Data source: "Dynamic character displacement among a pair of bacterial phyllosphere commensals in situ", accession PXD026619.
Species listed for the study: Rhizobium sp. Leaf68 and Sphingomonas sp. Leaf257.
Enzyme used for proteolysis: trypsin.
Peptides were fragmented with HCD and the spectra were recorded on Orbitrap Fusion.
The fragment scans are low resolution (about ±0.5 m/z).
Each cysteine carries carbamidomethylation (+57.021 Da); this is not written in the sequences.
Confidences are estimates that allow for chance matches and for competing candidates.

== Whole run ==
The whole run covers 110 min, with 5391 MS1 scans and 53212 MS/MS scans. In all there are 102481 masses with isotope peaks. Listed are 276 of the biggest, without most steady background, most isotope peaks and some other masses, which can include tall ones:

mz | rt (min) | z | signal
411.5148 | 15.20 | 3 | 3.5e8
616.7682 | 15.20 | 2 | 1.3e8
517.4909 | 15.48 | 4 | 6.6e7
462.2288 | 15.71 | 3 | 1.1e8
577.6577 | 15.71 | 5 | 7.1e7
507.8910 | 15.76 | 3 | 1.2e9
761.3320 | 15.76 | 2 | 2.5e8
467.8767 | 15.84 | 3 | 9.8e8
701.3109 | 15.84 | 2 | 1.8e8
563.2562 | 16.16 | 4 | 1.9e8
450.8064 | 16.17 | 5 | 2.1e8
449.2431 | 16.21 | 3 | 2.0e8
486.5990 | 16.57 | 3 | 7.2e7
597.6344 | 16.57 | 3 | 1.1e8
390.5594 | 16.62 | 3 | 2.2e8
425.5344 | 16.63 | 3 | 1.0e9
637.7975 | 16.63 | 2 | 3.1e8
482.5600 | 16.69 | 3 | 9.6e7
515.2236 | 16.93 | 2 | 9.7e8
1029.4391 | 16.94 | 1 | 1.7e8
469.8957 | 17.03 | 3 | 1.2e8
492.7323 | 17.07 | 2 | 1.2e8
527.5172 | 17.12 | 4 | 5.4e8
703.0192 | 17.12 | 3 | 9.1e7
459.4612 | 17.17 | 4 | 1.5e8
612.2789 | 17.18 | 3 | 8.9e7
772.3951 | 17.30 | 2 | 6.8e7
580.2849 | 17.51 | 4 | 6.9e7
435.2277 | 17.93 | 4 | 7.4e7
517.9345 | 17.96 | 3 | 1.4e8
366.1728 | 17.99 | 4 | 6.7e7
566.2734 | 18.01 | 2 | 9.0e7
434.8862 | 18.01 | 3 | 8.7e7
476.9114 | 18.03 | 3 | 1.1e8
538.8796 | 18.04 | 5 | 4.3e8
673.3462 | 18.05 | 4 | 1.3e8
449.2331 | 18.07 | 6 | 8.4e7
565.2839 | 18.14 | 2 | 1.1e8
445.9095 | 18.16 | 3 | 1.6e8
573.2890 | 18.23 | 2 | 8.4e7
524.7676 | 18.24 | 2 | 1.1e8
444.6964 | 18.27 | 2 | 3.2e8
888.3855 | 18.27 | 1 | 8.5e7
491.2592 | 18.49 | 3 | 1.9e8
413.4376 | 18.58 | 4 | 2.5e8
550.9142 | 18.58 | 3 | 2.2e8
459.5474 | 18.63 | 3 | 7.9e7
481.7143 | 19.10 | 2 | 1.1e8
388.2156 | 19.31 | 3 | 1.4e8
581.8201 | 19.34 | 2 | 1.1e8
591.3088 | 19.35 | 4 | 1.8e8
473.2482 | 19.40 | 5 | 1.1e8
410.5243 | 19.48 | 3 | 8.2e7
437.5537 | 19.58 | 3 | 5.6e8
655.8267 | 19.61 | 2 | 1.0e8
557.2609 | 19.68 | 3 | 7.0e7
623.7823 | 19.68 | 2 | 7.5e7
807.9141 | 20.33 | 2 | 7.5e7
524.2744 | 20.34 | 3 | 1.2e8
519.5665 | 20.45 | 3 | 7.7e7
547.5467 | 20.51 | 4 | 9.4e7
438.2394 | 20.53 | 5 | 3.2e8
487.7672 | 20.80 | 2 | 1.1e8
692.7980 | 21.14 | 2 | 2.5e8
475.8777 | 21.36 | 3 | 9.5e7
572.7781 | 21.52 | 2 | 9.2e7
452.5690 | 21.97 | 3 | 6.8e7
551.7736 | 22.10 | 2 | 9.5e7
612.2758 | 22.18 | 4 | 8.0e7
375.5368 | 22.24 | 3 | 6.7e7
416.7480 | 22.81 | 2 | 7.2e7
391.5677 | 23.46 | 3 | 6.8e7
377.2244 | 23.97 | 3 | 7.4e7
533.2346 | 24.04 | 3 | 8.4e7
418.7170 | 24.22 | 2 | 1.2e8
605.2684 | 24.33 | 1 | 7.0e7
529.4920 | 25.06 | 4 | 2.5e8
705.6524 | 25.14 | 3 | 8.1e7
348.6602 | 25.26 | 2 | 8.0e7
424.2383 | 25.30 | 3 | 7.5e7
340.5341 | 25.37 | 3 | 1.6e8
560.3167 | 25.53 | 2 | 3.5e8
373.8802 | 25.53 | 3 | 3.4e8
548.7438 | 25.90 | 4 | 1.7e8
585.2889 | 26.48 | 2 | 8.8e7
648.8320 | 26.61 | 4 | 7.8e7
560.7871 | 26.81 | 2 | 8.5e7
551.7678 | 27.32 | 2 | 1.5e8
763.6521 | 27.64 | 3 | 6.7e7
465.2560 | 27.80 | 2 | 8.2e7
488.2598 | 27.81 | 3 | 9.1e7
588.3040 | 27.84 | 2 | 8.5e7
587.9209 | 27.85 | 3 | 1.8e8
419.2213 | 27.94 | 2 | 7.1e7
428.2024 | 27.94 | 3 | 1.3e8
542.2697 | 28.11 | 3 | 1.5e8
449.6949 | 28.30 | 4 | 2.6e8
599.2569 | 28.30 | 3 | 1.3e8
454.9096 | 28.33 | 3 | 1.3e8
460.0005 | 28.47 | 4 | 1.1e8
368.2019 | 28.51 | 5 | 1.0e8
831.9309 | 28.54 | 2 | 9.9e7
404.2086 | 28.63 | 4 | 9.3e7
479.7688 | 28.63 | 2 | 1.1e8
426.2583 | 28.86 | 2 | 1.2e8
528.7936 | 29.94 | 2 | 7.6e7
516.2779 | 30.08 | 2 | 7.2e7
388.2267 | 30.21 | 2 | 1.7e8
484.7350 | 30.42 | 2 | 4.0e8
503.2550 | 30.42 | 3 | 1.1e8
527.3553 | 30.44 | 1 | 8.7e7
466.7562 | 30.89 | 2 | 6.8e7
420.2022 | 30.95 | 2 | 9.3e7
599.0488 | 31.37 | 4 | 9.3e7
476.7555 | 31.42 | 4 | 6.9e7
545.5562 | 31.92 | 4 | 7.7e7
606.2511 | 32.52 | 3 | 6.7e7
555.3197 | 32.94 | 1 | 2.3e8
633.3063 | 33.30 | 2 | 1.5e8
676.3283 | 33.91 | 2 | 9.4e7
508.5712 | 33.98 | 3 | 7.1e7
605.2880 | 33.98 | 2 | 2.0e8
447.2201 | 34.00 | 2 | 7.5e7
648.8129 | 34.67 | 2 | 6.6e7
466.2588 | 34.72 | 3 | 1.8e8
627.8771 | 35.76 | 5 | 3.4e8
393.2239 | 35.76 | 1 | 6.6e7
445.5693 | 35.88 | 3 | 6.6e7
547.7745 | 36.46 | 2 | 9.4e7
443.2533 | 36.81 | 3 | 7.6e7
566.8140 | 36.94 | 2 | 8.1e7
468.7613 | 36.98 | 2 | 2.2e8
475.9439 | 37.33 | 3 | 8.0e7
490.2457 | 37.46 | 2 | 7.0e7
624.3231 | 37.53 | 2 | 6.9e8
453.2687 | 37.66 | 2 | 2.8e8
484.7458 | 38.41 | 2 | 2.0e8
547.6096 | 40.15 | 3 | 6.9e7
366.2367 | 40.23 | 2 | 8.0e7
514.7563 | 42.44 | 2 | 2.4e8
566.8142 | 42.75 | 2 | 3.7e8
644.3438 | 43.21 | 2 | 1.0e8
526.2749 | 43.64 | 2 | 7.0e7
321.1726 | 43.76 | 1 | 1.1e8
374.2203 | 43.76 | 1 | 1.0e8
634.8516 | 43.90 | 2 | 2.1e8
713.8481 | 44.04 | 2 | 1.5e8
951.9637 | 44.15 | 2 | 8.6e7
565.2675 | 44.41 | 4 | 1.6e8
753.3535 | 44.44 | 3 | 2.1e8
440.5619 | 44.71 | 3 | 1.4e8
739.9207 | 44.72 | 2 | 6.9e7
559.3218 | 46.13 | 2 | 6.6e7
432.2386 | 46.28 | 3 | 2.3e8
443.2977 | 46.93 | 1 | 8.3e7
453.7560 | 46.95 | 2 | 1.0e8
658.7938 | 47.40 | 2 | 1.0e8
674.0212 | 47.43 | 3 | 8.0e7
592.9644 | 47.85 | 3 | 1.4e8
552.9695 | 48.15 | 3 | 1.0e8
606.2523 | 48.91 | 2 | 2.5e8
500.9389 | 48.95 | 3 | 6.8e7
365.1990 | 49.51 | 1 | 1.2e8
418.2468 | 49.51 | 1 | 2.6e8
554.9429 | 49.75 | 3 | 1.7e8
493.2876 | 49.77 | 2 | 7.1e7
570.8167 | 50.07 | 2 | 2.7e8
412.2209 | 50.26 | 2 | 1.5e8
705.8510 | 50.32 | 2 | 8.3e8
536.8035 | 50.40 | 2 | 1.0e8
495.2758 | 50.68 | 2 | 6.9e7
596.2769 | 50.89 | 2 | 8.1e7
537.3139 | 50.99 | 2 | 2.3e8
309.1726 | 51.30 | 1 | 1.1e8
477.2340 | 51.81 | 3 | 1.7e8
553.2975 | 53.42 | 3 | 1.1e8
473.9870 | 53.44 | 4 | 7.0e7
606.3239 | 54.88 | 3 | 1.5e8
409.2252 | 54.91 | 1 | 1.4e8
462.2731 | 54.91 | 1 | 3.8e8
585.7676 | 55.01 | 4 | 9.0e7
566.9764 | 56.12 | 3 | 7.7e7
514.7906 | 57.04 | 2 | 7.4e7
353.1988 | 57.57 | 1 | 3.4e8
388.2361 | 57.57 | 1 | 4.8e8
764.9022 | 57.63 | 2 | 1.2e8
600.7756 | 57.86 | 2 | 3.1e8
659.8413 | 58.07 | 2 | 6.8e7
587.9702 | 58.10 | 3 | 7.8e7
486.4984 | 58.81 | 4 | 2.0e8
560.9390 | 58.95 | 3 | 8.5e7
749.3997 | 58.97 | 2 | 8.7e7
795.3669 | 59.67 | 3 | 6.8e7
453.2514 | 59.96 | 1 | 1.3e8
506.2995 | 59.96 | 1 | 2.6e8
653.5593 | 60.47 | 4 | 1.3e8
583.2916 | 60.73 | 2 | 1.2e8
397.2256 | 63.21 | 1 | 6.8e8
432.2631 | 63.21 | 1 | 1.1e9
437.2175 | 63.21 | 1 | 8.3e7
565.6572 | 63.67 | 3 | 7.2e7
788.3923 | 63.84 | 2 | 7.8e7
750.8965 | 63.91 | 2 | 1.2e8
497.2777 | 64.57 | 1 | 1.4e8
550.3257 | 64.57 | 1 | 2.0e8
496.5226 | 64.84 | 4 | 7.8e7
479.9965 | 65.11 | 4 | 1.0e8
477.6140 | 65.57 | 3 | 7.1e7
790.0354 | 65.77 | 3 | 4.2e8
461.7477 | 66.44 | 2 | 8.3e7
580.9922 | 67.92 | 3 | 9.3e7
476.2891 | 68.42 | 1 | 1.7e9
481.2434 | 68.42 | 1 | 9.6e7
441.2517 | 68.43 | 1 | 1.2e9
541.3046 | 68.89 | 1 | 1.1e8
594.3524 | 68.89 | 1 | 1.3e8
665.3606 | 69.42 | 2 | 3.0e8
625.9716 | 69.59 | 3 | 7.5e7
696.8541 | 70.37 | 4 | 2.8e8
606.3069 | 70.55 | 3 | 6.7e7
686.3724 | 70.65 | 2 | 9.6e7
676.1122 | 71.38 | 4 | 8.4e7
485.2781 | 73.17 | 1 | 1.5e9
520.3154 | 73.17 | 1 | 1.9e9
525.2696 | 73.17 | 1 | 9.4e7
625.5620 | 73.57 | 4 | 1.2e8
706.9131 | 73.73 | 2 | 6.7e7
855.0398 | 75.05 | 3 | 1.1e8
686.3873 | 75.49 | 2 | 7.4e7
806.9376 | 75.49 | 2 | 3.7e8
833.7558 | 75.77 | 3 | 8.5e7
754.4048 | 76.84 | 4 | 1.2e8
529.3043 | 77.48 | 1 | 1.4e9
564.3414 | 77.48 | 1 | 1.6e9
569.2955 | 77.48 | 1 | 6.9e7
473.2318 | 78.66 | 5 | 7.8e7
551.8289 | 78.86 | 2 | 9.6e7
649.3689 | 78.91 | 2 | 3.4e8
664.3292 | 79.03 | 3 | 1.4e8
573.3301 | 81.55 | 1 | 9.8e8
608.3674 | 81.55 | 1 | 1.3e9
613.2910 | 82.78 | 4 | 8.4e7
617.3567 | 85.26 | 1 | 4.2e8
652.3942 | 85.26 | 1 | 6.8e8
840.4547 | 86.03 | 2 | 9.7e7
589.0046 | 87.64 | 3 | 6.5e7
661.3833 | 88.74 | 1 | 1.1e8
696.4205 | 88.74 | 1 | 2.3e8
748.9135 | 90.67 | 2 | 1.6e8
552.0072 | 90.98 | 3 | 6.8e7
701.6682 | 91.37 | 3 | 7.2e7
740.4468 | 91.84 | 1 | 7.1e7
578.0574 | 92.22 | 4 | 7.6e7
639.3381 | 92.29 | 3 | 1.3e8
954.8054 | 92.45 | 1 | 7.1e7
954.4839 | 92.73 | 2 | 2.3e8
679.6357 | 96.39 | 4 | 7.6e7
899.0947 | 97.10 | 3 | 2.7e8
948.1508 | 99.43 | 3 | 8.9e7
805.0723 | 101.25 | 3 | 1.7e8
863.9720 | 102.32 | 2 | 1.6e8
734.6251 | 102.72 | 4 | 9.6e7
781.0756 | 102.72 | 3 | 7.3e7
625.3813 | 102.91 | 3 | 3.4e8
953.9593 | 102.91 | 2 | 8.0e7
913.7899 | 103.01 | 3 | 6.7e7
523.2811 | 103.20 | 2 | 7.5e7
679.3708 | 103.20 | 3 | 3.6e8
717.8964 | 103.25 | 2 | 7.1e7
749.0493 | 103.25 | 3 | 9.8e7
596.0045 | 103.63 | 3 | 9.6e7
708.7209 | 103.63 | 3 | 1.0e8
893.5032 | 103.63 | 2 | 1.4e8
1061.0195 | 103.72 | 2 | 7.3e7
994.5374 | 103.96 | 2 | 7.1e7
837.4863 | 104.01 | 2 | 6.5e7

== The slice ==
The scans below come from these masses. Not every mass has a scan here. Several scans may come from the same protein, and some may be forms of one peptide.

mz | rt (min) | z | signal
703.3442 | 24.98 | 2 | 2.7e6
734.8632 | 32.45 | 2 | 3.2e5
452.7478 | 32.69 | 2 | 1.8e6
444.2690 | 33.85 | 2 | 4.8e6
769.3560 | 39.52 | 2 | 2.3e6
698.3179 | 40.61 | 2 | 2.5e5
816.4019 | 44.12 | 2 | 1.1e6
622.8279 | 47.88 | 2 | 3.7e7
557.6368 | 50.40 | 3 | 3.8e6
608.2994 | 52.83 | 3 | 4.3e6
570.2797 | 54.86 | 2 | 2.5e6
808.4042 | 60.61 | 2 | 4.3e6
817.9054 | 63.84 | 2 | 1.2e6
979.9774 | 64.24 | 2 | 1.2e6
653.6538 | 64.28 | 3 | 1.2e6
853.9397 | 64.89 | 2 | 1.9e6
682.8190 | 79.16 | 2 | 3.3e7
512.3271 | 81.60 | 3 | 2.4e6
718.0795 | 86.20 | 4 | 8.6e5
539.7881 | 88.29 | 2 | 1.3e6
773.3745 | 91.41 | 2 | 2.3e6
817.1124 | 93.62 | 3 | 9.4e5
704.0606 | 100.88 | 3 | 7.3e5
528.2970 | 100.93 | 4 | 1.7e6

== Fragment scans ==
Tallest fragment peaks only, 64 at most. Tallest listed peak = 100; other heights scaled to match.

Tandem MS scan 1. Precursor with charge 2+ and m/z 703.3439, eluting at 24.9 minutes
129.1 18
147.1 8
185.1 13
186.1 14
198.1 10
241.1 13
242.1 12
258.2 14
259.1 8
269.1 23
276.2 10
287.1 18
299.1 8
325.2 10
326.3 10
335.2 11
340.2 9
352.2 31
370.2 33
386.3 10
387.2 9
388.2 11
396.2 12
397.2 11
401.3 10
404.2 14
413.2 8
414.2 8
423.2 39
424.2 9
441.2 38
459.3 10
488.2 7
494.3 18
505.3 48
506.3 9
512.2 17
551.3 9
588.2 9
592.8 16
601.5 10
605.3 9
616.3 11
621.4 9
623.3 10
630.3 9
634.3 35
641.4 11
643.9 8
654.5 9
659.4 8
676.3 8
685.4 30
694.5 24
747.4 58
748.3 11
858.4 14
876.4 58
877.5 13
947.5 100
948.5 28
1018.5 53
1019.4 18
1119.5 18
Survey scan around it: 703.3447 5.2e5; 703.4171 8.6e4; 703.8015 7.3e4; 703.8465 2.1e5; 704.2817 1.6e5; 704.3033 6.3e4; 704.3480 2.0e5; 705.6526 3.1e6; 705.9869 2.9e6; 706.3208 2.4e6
Interpreted peaks:
147.1 y1 +K
276.2 y2 +E
404.2 y3 +Q
505.3 y4 +T
634.3 y5 +E
747.4 y6 +L
876.4 y7 +E
947.5 y8 +A
1018.5 y9 +A
1119.5 y10 +T
129.1 b2 +AG
186.1 b3 +G
287.1 b4 +T
388.2 b5 +T
459.3 b6 +A
659.4 b8 +AE
258.2 y2-H2O
386.3 y3-H2O
488.2 y4-NH3
616.3 y5-H2O
858.4 y7-H2O
269.1 b4-H2O
370.2 b5-H2O
441.2 b6-H2O
512.2 b7-H2O
641.4 b8-H2O
694.5 precursor-H2O++
506.3 y4 M+1
748.3 y6 M+1
877.5 y7 M+1
948.5 y8 M+1
1019.4 y9 M+1
Call: AGGTTAAELETQEK
Match confidence: 99%
Could also be: -

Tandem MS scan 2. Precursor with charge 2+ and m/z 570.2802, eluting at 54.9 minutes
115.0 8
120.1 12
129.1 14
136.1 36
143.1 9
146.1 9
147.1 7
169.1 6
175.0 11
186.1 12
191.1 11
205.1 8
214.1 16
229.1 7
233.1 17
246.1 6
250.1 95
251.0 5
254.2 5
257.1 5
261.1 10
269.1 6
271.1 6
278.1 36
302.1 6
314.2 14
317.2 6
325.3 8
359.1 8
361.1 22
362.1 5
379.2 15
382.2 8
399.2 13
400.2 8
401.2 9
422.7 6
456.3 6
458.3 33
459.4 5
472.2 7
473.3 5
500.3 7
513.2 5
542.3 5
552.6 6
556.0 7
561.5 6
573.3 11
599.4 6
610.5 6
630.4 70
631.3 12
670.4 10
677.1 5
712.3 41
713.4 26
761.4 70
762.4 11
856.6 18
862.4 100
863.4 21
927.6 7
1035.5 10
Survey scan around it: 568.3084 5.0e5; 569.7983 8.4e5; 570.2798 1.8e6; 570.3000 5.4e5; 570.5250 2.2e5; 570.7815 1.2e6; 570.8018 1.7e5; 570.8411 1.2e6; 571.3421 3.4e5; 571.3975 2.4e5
Interpreted peaks:
175.0 y1 +R
246.1 y2 +A
359.1 y3 +L
458.3 y4 +V
573.3 y5 +D
630.4 y6 +G
761.4 y7 +M
862.4 y8 +T
513.2 y9++ +Y
278.1 b2 +NY
379.2 b3 +T
229.1 y2-NH3
261.1 b2-NH3
361.1 b3-H2O
250.1 a2
136.1 immonium Y
459.4 y4 M+1
631.3 y6 M+1
762.4 y7 M+1
863.4 y8 M+1
Call: NYTMGDVLAR
Match confidence: 99%
Could also be: -

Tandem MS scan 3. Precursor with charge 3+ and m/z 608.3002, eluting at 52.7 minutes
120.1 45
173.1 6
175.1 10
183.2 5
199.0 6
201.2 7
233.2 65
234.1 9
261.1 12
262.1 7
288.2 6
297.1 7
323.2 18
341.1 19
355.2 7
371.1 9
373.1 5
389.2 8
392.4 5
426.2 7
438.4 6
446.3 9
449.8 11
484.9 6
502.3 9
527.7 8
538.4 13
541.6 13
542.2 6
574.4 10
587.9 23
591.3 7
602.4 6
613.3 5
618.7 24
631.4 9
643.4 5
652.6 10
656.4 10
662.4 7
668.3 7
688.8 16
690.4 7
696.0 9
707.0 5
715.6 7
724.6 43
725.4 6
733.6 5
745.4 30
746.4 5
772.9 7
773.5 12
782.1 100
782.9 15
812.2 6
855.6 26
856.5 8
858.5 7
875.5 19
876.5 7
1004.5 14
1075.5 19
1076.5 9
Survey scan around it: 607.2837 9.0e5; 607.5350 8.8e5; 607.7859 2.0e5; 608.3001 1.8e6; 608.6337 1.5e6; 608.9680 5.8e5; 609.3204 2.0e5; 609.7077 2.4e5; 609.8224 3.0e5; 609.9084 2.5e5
Interpreted peaks:
175.1 y1 +R
446.3 y4 +ALS
574.4 y5 +K
875.5 y8 +GED
438.4 y8++
1004.5 y9 +E
1075.5 y10 +A
538.4 y10++
587.9 y11++ +V
652.6 y12++ +E
696.0 y13++ +S
724.6 y14++ +G
782.1 y15++ +D
855.6 y16++ +F
261.1 b2 +LF
643.4 y12-H2O++
631.4 b6-H2O
233.2 a2
602.4 precursor-H2O+++
120.1 immonium F
876.5 y8 M+1
1076.5 y10 M+1
Call: LFDGSEVAEGEDKALSR
Match confidence: 99%
Could also be: -

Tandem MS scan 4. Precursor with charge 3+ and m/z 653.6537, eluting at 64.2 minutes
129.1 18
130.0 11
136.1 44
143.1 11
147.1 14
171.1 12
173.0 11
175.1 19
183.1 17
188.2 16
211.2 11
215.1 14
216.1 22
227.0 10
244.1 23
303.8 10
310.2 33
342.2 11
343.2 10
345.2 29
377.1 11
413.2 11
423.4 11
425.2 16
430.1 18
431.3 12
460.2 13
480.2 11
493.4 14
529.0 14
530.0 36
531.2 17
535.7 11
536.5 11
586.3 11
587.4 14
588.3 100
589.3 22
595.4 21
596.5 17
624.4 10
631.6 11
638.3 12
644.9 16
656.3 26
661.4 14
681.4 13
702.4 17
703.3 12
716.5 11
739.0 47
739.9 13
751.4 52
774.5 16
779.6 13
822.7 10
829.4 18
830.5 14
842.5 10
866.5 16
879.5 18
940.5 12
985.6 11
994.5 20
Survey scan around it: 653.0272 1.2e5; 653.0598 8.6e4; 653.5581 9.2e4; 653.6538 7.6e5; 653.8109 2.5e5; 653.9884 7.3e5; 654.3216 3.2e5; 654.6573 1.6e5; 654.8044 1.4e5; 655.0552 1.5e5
Interpreted peaks:
175.1 y1 +R
345.2 y3 +AV
460.2 y4 +D
588.3 y6 +GA
751.4 y7 +Y
879.5 y8 +Q
994.5 y9 +D
216.1 b2 +NT
656.3 b6
866.5 b8 +PI
413.2 b4-NH3
638.3 b6-H2O
188.2 a2
136.1 immonium Y
589.3 y6 M+1
Call: NTVDPEPIVDQYGADAVR
Match confidence: 99%
Could also be: -

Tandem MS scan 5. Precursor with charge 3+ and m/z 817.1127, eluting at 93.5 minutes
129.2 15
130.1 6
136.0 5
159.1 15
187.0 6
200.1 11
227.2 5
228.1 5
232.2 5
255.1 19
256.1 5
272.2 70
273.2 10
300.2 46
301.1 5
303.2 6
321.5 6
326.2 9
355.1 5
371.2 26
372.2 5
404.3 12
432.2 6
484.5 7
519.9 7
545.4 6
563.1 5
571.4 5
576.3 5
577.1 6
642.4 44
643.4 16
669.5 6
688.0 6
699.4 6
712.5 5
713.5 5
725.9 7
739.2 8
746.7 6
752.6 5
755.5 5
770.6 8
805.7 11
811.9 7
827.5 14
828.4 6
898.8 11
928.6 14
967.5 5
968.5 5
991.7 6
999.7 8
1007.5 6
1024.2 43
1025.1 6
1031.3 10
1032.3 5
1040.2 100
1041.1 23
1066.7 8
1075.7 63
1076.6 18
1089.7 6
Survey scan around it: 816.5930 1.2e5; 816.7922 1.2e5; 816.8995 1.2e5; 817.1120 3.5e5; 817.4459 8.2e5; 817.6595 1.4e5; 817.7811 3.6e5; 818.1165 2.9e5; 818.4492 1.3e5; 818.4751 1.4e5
Interpreted peaks:
232.2 y2 +GR
432.2 y4 +TV
545.4 y5 +I
642.4 y6 +P
827.5 y8 +GQ
928.6 y9 +T
898.8 y17++
991.7 y19++ +GE
1040.2 y20++ +P
1075.7 y21++ +A
300.2 b2 +WL
371.2 b3 +A
519.9 b9++
725.9 b13++
811.9 b15++ +AT
1066.7 y21-H2O++
272.2 a2
159.1 immonium W
372.2 b3 M+1
643.4 y6 M+1
828.4 y8 M+1
Call: WLAPGEIRDGIEIATGQPITVGR
Match confidence: 99%
Could also be: -

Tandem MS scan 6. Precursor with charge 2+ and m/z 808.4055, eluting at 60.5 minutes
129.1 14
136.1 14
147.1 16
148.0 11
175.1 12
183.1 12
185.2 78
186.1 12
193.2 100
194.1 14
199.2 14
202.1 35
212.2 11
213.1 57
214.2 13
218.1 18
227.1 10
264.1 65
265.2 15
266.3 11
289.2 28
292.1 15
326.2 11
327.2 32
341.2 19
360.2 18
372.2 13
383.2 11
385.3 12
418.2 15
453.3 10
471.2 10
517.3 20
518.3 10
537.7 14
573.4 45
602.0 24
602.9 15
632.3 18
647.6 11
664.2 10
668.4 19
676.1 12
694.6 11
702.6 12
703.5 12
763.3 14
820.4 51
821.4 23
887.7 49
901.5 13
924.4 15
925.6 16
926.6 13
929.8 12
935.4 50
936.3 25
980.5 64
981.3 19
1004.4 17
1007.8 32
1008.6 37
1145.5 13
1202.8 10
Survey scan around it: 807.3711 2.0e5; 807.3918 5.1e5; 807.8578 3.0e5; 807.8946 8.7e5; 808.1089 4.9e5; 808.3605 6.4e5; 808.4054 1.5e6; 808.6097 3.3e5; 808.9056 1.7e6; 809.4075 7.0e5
Interpreted peaks:
147.1 y1 +K
218.1 y2 +A
289.2 y3 +A
418.2 y4 +E
517.3 y5 +V
632.3 y6 +D
763.3 y7 +M
820.4 y8 +G
935.4 y9 +D
1145.5 y11 +PL
573.4 y11++
602.0 y12++ +G
213.1 b2 +LV
327.2 b3 +N
471.2 b5 +SG
129.1 y1-H2O
453.3 b5-H2O
185.2 a2
821.4 y8 M+1
936.3 y9 M+1
Call: LVNSGPLDGMDVEAAK
Match confidence: 99%
Could also be: -

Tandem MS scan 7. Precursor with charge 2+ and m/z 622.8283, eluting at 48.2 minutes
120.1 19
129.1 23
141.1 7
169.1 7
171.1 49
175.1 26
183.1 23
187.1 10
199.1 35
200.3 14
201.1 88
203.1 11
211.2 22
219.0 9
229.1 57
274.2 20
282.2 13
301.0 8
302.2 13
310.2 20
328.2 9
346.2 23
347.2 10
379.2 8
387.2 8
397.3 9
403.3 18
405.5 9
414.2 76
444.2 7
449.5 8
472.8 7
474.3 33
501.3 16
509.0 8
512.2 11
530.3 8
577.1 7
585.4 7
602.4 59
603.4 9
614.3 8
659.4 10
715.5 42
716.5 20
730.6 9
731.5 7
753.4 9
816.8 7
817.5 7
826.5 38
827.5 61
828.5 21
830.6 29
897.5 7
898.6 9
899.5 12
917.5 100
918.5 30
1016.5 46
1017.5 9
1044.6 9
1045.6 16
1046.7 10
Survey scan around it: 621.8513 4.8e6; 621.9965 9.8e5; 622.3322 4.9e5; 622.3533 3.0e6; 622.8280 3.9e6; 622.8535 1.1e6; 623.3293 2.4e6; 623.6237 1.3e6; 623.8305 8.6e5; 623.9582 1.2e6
Interpreted peaks: none
Call: not identified

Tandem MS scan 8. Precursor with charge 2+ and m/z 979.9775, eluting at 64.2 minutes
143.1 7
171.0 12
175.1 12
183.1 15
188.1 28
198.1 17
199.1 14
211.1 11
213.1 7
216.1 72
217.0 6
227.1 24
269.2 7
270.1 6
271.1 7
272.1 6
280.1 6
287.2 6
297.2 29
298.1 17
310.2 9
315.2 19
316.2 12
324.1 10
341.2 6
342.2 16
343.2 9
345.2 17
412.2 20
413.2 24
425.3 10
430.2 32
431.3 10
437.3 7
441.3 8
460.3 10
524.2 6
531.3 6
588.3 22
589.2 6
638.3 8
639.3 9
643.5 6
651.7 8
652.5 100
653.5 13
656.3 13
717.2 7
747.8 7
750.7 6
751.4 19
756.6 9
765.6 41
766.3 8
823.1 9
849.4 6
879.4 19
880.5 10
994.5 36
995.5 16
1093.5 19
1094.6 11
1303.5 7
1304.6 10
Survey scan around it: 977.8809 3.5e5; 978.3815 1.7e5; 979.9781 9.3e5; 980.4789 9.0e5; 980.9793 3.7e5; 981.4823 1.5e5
The same neutral mass as scan 4, at another charge and at about the same time. Recurring here: scan 4's b6, y1, y3, y4, y6, y7, y8 and y9.
Interpreted peaks:
175.1 y1 +R
345.2 y3 +AV
460.3 y4 +D
531.3 y5 +A
588.3 y6 +G
751.4 y7 +Y
879.4 y8 +Q
994.5 y9 +D
1093.5 y10 +V
1303.5 y12 +PI
652.5 y12++
717.2 y13++ +E
765.6 y14++ +P
823.1 y15++ +D
216.1 b2 +NT
315.2 b3 +V
430.2 b4 +D
656.3 b6 +PE
643.5 y12-H2O++
198.1 b2-H2O
297.2 b3-H2O
412.2 b4-H2O
413.2 b4-NH3
638.3 b6-H2O
639.3 b6-NH3
849.4 b8-NH3
188.1 a2
287.2 a3
431.3 b4 M+1
589.2 y6 M+1
880.5 y8 M+1
995.5 y9 M+1
1094.6 y10 M+1
Call: NTVDPEPIVDQYGADAVR
Match confidence: 99%
Could also be: -

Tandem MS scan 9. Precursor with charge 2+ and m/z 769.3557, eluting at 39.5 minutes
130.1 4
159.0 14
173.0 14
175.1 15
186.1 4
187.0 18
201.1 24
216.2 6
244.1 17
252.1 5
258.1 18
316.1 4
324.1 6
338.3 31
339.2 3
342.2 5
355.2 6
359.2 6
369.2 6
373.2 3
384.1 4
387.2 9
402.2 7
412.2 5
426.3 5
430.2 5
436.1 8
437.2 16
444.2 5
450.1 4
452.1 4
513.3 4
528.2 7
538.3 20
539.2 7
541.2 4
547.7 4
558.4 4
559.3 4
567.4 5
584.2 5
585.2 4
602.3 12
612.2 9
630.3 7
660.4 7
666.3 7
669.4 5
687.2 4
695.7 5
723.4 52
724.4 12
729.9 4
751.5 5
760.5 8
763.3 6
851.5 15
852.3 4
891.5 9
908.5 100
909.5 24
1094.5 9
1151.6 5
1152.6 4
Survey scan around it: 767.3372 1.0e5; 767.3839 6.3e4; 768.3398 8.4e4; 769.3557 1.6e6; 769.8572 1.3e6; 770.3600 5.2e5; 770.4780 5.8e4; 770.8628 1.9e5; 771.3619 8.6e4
Interpreted peaks:
175.1 y1 +R
338.3 y2 +Y
437.2 y3 +V
538.3 y4 +T
666.3 y5 +Q
723.4 y6 +G
851.5 y7 +Q
908.5 y8 +G
1094.5 y9 +W
547.7 y9++
1151.6 y10 +G
201.1 b2 +AE
258.1 b3 +G
387.2 b4 +E
444.2 b5 +G
630.3 b6 +W
687.2 b7 +G
891.5 y8-NH3
369.2 b4-H2O
612.2 b6-H2O
173.0 a2
359.2 a4
602.3 a6
760.5 precursor-H2O++
159.0 immonium W
539.2 y4 M+1
724.4 y6 M+1
852.3 y7 M+1
909.5 y8 M+1
1152.6 y10 M+1
Call: AEGEGWGQGQTVYR
Match confidence: 99%
Could also be: -

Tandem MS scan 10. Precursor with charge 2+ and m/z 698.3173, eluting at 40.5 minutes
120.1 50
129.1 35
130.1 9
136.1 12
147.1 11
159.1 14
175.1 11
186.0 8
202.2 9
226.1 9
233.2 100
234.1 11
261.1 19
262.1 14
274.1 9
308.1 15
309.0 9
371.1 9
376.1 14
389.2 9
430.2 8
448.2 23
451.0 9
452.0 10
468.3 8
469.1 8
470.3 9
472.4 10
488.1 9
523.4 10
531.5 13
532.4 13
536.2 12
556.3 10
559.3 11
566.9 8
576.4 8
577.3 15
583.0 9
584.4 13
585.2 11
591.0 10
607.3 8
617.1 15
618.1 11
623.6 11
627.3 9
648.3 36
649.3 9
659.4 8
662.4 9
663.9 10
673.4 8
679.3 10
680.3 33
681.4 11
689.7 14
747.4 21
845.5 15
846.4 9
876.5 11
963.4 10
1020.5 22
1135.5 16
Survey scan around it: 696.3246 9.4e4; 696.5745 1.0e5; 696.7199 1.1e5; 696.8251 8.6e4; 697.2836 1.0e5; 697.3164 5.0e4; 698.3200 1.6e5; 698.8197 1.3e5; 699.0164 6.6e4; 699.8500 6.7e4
Relative to scan 3, the neutral mass is about 427.26 Da lighter. The peaks in common include scan 3's b2. Shifted by that mass: scan 3's y5 to 147.1 (y1 here), y8 to 448.2 (y4 here), y9 to 577.3 (y5 here), y10 to 648.3 (y6 here).
Interpreted peaks:
147.1 y1 +K
262.1 y2 +D
448.2 y4 +GE
577.3 y5 +E
648.3 y6 +A
747.4 y7 +V
876.5 y8 +E
963.4 y9 +S
1020.5 y10 +G
1135.5 y11 +D
261.1 b2 +LF
376.1 b3 +D
129.1 y1-H2O
430.2 y4-H2O
233.2 a2
559.3 y5-H2O or y11-H2O++
120.1 immonium F
Call: LFDGSEVAEGEDK
Match confidence: 99%
Could also be: -

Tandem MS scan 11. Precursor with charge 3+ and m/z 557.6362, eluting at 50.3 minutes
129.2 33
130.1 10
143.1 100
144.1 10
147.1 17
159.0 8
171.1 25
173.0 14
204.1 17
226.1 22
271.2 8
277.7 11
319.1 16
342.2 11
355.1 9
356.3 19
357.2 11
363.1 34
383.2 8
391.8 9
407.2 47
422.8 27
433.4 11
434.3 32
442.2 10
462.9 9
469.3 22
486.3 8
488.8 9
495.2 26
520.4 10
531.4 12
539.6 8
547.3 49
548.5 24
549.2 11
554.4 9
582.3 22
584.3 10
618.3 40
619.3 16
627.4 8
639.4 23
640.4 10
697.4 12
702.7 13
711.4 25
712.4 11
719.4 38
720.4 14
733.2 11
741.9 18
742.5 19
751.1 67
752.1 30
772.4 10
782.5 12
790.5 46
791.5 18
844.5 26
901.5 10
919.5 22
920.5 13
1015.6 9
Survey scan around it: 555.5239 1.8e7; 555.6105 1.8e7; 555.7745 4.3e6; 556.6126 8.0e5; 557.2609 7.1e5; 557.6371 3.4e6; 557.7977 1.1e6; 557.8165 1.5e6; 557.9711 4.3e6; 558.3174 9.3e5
Interpreted peaks:
147.1 y1 +K
363.1 y3 +SE
434.3 y4 +A
547.3 y5 +L
618.3 y6 +A
719.4 y7 +T
790.5 y8 +A
919.5 y9 +E
751.1 y14++
171.1 b2 +GL
639.4 b6
129.2 y1-H2O
143.1 a2
640.4 b6 M+1
720.4 y7 M+1
791.5 y8 M+1
920.5 y9 M+1
Call: GLPKDQLEATALASEK
Match confidence: 99%
Could also be: -

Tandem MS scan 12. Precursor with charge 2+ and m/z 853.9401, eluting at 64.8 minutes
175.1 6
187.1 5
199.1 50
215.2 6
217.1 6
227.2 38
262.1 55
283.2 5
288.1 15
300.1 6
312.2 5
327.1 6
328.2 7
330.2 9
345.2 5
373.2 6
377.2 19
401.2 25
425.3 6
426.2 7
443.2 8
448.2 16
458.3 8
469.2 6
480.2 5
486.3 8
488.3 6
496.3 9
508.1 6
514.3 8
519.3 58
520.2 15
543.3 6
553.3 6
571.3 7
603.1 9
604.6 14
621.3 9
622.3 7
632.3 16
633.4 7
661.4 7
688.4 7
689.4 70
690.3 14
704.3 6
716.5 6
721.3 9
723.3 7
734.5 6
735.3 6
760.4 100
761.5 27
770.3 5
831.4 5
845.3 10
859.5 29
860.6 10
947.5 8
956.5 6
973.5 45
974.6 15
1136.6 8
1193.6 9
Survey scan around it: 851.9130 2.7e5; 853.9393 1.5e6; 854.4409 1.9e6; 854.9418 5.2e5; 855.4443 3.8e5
Interpreted peaks:
175.1 y1 +R
262.1 y2 +S
377.2 y3 +D
448.2 y4 +A
519.3 y5 +A
632.3 y6 +I
689.4 y7 +G
760.4 y8 +A
859.5 y9 +V
973.5 y10 +N
1136.6 y11 +Y
1193.6 y12 +G
227.2 b2 +IL
328.2 b3 +T
443.2 b4 +D
514.3 b5 +A
571.3 b6 +G
734.5 b7 +Y
947.5 b9 +NV
956.5 y10-NH3
425.3 b4-H2O
426.2 b4-NH3
496.3 b5-H2O
553.3 b6-H2O
716.5 b7-H2O
831.4 b8-NH3
199.1 a2
300.1 a3
486.3 a5
543.3 a6
845.3 precursor-H2O++
520.2 y5 M+1
633.4 y6 M+1
690.3 y7 M+1
761.5 y8 M+1
860.6 y9 M+1
974.6 y10 M+1
Call: ILTDAGYNVAGIAADSR
Match confidence: 99%
Could also be: -

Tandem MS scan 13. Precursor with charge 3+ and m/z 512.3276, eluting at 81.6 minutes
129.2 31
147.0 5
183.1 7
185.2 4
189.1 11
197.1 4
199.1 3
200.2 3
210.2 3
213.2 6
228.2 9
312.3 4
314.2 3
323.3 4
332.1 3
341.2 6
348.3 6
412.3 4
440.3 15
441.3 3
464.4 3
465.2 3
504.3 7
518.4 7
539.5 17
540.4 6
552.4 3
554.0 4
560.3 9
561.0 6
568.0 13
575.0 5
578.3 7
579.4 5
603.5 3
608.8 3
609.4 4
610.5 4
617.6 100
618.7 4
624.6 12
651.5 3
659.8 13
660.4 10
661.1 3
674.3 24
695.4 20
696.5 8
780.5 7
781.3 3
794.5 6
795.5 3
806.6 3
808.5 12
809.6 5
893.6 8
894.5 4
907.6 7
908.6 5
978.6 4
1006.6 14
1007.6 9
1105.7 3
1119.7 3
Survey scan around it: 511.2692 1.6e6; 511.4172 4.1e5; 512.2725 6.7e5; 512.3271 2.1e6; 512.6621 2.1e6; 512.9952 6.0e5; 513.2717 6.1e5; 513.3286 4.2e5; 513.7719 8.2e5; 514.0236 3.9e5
Interpreted peaks:
189.1 y2 +VA
228.2 b2 +KV
341.2 b3 +I
440.3 b4 +V
907.6 b8
1119.7 b10 +LV
560.3 b10++
617.6 b11++ +N
674.3 b12++ +I
210.2 b2-H2O
323.3 b3-H2O
200.2 a2
539.5 b5 or y10-H2O++
695.4 y13-NH3++ or y13-H2O++
Call: KVIVVPDRLVNIVA
Match confidence: 99%
Could also be: -

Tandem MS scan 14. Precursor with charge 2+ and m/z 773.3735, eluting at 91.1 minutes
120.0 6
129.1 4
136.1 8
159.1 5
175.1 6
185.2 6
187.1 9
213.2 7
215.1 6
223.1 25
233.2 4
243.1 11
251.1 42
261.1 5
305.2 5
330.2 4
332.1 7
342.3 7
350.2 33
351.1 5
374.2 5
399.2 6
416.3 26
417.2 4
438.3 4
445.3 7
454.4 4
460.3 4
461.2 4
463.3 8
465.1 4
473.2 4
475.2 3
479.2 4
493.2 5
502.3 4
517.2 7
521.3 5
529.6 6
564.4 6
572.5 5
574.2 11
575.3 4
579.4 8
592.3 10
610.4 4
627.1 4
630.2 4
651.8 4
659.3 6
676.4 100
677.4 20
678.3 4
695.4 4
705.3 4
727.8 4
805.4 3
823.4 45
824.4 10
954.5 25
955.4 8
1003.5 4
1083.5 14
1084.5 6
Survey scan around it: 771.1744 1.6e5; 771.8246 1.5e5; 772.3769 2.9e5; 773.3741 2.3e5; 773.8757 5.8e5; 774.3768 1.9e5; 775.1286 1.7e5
Interpreted peaks:
175.1 y1 +R
416.3 y4 +PSG
579.4 y5 +Y
676.4 y6 +P
823.4 y7 +F
954.5 y8 +M
1083.5 y9 +E
251.1 b2 +SY
350.2 b3 +V
463.3 b4 +L
592.3 b5 +E
215.1 y2-NH3
399.2 y4-NH3
659.3 y6-NH3
805.4 y7-H2O
233.2 b2-H2O
332.1 b3-H2O
445.3 b4-H2O
574.2 b5-H2O
705.3 b6-H2O
223.1 a2
564.4 a5
695.4 a6
120.0 immonium F
136.1 immonium Y
351.1 b3 M+1
417.2 y4 M+1
677.4 y6 M+1
824.4 y7 M+1
955.4 y8 M+1
1084.5 y9 M+1
Call: SYVLEMFPYPSGR
Match confidence: 99%
Could also be: -

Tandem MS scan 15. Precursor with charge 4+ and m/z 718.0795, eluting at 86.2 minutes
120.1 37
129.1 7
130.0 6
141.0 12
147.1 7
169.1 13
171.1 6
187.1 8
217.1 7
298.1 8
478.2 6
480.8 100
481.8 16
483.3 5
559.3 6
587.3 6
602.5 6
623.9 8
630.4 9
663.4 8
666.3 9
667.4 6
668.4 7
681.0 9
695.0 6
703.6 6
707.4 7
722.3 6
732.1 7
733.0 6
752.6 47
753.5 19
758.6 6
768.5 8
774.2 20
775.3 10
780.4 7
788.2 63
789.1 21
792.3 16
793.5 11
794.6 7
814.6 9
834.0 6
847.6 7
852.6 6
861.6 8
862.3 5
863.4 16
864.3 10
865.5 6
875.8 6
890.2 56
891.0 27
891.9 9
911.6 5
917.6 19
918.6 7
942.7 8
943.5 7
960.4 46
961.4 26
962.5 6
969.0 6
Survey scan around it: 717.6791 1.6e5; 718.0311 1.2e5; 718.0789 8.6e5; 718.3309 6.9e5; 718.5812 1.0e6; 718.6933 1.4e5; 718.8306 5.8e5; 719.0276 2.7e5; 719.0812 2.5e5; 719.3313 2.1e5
Interpreted peaks:
147.1 y1 +K
478.2 y4 +AME
663.4 y6 +NA
792.3 y7 +E
863.4 y8 +A
960.4 y9 +P
480.8 y9++
780.4 b7
917.6 b8 +H
695.0 b12++
752.6 b13++ +D
788.2 b14++ +A
861.6 b15++ +F
890.2 b16++ +G
129.1 y1-H2O
217.1 a2
120.1 immonium F
864.3 y8 M+1
918.6 b8 M+1
961.4 y9 M+1
Call: MIGHEVLHPMGWDAFGMPAENAAMEK
Match confidence: 99%
Could also be: -

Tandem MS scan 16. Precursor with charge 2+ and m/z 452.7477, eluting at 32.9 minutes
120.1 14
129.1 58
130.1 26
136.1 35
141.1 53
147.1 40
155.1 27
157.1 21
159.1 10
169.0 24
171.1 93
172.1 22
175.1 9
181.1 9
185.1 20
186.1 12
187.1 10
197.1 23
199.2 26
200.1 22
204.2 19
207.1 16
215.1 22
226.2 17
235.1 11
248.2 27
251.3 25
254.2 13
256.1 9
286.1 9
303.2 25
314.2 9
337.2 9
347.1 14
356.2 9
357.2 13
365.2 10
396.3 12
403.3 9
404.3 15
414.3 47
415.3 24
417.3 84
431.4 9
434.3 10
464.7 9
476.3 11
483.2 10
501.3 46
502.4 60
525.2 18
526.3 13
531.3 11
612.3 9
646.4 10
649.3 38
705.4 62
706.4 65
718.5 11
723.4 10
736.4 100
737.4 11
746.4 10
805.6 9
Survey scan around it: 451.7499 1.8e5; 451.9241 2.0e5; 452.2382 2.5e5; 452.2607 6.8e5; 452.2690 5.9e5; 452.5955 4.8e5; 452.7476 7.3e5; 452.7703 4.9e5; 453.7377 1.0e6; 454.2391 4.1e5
Interpreted peaks:
147.1 y1 +K
204.2 y2 +G
303.2 y3 +V
431.4 y4 +Q
502.4 y5 +A
649.3 y6 +F
736.4 y7 +S
417.3 y8++ +P
169.0 b2 +AP
256.1 b3 +S
403.3 b4 +F
129.1 y1-H2O
286.1 y3-NH3
141.1 a2
120.1 immonium F
737.4 y7 M+1
Call: APSFAQVGK
Match confidence: 99%
Could also be: -

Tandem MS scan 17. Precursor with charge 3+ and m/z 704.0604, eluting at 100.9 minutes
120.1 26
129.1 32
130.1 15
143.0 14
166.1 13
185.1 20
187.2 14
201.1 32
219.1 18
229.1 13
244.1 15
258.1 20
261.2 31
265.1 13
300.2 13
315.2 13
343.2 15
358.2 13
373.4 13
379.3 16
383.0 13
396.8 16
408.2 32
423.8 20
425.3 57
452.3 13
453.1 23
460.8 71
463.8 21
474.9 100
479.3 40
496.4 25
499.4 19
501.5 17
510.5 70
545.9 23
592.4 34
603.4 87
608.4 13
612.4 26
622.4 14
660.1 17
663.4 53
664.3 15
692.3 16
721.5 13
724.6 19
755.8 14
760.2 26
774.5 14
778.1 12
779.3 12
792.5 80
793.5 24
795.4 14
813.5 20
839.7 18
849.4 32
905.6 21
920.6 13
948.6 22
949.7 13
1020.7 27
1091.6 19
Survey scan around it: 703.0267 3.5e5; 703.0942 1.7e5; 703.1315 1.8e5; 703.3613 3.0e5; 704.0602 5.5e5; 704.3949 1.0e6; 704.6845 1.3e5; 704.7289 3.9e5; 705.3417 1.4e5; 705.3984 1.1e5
Interpreted peaks:
261.2 y2 +NK
408.2 y3 +F
479.3 y4 +A
592.4 y5 +L
663.4 y6 +A
905.6 y8 +IE
1020.7 y9 +D
1091.6 y10 +A
379.3 b3 +KLH
608.4 b5 +QT
721.5 b6 +I
849.4 b8 +AG
425.3 b8++
948.6 b9 +V
474.9 b9++
510.5 b10++ +A
545.9 b11++ +A
603.4 b12++ +D
724.6 b14++ +IE
760.2 b15++ +A
129.1 y1-H2O
244.1 y2-NH3
920.6 a9
660.1 y13++ or b13++
774.5 b7-H2O or y7-H2O
792.5 y7 or b7
120.1 immonium F
664.3 y6 M+1
949.7 b9 M+1
Call: KLHQTIAGVAADIEALAFNK
Match confidence: 99%
Could also be: -

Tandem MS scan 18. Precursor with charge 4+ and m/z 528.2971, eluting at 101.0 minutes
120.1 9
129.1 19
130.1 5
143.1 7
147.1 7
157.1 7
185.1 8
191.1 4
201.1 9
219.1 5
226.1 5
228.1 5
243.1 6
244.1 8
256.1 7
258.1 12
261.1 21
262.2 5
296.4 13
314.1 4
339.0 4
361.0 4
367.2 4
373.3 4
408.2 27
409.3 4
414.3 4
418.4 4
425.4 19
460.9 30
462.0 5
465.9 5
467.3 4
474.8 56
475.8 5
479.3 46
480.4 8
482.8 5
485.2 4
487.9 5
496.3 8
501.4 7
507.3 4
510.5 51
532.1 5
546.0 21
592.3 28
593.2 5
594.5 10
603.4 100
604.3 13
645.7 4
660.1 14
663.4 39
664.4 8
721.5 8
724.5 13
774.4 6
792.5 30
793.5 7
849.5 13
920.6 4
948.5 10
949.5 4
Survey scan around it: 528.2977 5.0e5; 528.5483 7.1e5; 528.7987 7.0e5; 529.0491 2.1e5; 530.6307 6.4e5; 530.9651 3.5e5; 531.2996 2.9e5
The same neutral mass as scan 17, in a different charge state and at about the same time. Recurring here: that scan's b11++, b12++, b14++, y2, y3, y4, y5 and y6.
Interpreted peaks:
147.1 y1 +K
261.1 y2 +N
408.2 y3 +F
479.3 y4 +A
592.3 y5 +L
663.4 y6 +A
507.3 b4
721.5 b6 +TI
849.5 b8 +AG
425.4 b8++
948.5 b9 +V
474.8 b9++
510.5 b10++ +A
546.0 b11++ +A
603.4 b12++ +D
724.5 b14++ +IE
129.1 y1-H2O
243.1 y2-H2O
244.1 y2-NH3
594.5 b12-H2O++
660.1 b13++ or y13++
792.5 b7 or y7
120.1 immonium F
409.3 y3 M+1
480.4 y4 M+1
593.2 y5 M+1
664.4 y6 M+1
949.5 b9 M+1
Call: KLHQTIAGVAADIEALAFNK
Match confidence: 99%
Could also be: -

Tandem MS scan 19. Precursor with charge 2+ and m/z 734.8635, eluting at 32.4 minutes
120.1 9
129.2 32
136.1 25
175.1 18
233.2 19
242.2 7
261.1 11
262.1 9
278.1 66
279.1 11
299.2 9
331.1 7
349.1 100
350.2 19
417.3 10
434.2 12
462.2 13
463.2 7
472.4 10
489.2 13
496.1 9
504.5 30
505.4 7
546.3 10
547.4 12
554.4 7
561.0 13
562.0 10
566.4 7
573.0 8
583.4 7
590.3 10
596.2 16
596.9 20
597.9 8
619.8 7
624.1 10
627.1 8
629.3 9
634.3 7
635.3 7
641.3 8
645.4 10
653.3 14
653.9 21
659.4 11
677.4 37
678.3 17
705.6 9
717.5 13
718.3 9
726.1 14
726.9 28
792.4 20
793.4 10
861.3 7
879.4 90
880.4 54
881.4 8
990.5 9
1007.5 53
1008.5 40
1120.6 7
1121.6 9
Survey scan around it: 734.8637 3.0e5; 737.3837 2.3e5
Interpreted peaks:
175.1 y1 +R
489.2 y3 +WQ
879.4 y7
1007.5 y8 +K
504.5 y8++
1120.6 y9 +L
561.0 y9++
596.2 y10++ +A
653.3 y11++ +N
278.1 b2 +YN
349.1 b3 +A
462.2 b4 +L
261.1 b2-NH3
331.1 b3-H2O
434.2 a4
590.3 y4 or b5
659.4 b6-H2O or y5-H2O
677.4 y5 or b6
792.4 y6 or b7
726.1 precursor-H2O++
350.2 b3 M+1
880.4 y7 M+1
1008.5 y8 M+1
Call: YNALKSDSTWQR
Match confidence: 99%
Could also be: -

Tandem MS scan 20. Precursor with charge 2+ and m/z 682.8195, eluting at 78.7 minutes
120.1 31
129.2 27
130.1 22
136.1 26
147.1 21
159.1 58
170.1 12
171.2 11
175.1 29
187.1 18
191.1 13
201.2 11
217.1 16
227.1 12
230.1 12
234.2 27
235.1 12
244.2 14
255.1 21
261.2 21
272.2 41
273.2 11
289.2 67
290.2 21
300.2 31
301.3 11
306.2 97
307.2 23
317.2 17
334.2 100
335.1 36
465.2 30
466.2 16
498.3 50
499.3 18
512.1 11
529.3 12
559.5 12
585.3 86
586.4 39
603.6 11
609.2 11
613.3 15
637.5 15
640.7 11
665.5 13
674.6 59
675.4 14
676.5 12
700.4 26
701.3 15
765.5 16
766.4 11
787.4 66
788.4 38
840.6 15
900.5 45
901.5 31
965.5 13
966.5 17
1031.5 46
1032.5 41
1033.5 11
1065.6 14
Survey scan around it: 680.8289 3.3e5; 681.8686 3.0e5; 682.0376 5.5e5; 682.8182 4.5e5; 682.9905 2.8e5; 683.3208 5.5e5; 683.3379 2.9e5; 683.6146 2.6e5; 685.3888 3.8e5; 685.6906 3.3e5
Interpreted peaks:
175.1 y1 +R
498.3 y4 +PPE
585.3 y5 +S
700.4 y6 +D
787.4 y7 +S
900.5 y8 +L
1031.5 y9 +M
334.2 b2 +WF
465.2 b3 +M
665.5 b5 +LS
306.2 a2
120.1 immonium F
499.3 y4 M+1
586.4 y5 M+1
701.3 y6 M+1
788.4 y7 M+1
901.5 y8 M+1
Call: WFMLSDSPPER
Match confidence: 98%
Could also be: -

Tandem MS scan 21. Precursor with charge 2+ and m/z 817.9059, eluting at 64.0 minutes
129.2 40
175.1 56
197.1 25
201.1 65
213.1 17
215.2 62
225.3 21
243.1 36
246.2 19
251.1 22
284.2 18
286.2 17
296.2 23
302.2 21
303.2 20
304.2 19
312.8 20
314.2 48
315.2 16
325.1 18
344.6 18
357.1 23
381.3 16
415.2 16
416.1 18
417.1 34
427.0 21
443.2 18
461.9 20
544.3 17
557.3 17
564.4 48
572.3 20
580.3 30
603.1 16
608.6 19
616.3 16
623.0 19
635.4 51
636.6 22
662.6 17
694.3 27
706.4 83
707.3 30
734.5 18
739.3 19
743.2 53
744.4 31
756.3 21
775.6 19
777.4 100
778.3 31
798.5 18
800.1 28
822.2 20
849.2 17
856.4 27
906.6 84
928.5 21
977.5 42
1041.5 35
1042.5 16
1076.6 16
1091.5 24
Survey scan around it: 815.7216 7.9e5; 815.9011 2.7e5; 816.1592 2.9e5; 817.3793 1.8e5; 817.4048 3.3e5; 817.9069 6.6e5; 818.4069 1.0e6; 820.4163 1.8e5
Interpreted peaks:
175.1 y1 +R
304.2 y2 +E
417.1 y3 +I
564.4 y4 +F
635.4 y5 +A
706.4 y6 +A
777.4 y7 +A
906.6 y8 +E
977.5 y9 +A
1091.5 y10 +N
243.1 b2 +EL
314.2 b3 +A
443.2 b4 +E
544.3 b5 +T
296.2 b3-H2O
215.2 a2
415.2 a4
286.2 a3 or y2-H2O
707.3 y6 M+1
778.3 y7 M+1
Call: ELAETNAEAAAFIER
Match confidence: 99%
Could also be: -

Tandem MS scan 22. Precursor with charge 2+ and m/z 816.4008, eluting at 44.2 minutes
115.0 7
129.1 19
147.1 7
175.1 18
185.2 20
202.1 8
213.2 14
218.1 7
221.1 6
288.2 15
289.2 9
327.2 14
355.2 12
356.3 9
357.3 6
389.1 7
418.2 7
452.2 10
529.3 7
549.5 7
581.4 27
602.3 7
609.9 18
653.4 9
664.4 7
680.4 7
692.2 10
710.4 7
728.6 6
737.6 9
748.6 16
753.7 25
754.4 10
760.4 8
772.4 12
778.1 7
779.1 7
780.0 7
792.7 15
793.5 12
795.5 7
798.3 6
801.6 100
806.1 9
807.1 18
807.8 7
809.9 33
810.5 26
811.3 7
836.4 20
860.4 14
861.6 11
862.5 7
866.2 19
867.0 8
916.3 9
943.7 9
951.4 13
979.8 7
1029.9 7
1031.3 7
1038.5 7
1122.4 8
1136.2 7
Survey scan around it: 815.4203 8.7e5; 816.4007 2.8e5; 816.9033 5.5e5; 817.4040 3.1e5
Compared with scan 6, the neutral mass is about 15.99 Da heavier. Recurring here: that scan's b2, b3, y1, y2 and y4. Shifted by that mass, divided by the ion's charge: that scan's y8 to 836.4, y9 to 951.4, y11++ to 581.4, y12++ to 609.9.
Interpreted peaks:
147.1 y1 +K
218.1 y2 +A
418.2 y4 +EA
836.4 y8
951.4 y9 +D
581.4 y11++ +PL
609.9 y12++ +G
710.4 y14++ +NS
213.2 b2 +LV
327.2 b3 +N
129.1 y1-H2O
664.4 b7-NH3
185.2 a2
653.4 a7 or y13++
Call: LVNSGPLDGM(+15.99)DVEAAK
Match confidence: 99%
Could also be: -

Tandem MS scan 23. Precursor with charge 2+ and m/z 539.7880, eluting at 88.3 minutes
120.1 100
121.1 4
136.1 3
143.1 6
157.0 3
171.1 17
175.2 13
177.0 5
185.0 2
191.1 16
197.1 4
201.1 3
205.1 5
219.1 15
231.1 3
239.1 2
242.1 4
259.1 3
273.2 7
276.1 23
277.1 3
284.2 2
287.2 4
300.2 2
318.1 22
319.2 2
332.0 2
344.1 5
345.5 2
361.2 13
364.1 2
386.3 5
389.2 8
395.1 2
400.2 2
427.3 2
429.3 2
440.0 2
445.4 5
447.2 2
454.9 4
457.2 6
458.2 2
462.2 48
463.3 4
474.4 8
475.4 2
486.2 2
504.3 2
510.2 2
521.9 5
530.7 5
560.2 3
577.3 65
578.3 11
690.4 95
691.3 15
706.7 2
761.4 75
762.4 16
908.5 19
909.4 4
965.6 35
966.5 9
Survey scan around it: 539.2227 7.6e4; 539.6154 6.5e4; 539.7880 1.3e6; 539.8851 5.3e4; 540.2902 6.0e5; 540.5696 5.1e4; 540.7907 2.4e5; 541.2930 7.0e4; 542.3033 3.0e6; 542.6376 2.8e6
Interpreted peaks:
175.2 y1 +R
276.1 y2 +T
462.2 y3 +W
577.3 y4 +D
690.4 y5 +L
761.4 y6 +A
908.5 y7 +F
454.9 y7++
965.6 y8 +G
171.1 b2 +LG
318.1 b3 +F
389.2 b4 +A
157.0 y1-H2O
259.1 y2-NH3
560.2 y4-NH3
300.2 b3-H2O
143.1 a2
361.2 a4
120.1 immonium F
463.3 y3 M+1
578.3 y4 M+1
691.3 y5 M+1
762.4 y6 M+1
909.4 y7 M+1
966.5 y8 M+1
Call: LGFALDWTR
Match confidence: 99%
Could also be: -

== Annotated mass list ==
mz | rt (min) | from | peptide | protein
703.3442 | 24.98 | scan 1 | AGGTTAAELETQEK | leuS
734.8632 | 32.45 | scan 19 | YNALKSDSTWQR | leuS
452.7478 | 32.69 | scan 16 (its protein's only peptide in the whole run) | APSFAQVGK | rsmH (rests on one peptide)
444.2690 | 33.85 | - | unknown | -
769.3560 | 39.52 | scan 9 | AEGEGWGQGQTVYR | leuS
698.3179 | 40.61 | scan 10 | LFDGSEVAEGEDK | leuS
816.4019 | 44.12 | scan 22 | LVNSGPLDGM(+15.99)DVEAAK | leuS
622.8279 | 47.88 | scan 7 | unknown | -
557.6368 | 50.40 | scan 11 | GLPKDQLEATALASEK | a variant or close relative of leuS
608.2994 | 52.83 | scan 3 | LFDGSEVAEGEDKALSR | leuS
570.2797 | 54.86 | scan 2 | NYTMGDVLAR | leuS
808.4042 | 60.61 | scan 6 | LVNSGPLDGMDVEAAK | leuS
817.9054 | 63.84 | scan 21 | ELAETNAEAAAFIER | leuS
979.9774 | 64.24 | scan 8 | NTVDPEPIVDQYGADAVR | leuS
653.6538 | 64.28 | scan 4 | NTVDPEPIVDQYGADAVR | leuS
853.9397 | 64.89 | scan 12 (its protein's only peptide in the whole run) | ILTDAGYNVAGIAADSR | Response regulator (A0ABU5LR09) (rests on one peptide)
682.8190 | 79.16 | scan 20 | WFMLSDSPPER | leuS
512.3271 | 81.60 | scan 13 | KVIVVPDRLVNIVA | leuS
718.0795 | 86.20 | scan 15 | MIGHEVLHPMGWDAFGMPAENAAMEK | leuS
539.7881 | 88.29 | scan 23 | LGFALDWTR | leuS
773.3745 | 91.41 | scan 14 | SYVLEMFPYPSGR | leuS
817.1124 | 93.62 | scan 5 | WLAPGEIRDGIEIATGQPITVGR | leuS
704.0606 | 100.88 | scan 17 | KLHQTIAGVAADIEALAFNK | leuS
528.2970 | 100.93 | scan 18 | KLHQTIAGVAADIEALAFNK | leuS

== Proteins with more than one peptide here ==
- Scans 1, 2, 3, 4, 5, 6, 8, 9, 10, 11, 13, 14, 15, 17, 18, 19, 20, 21, 22 and 23: 17 peptides of Leucine--tRNA ligase (leuS, A0A147JD46, Sphingomonas sanguinis) or of its close relatives.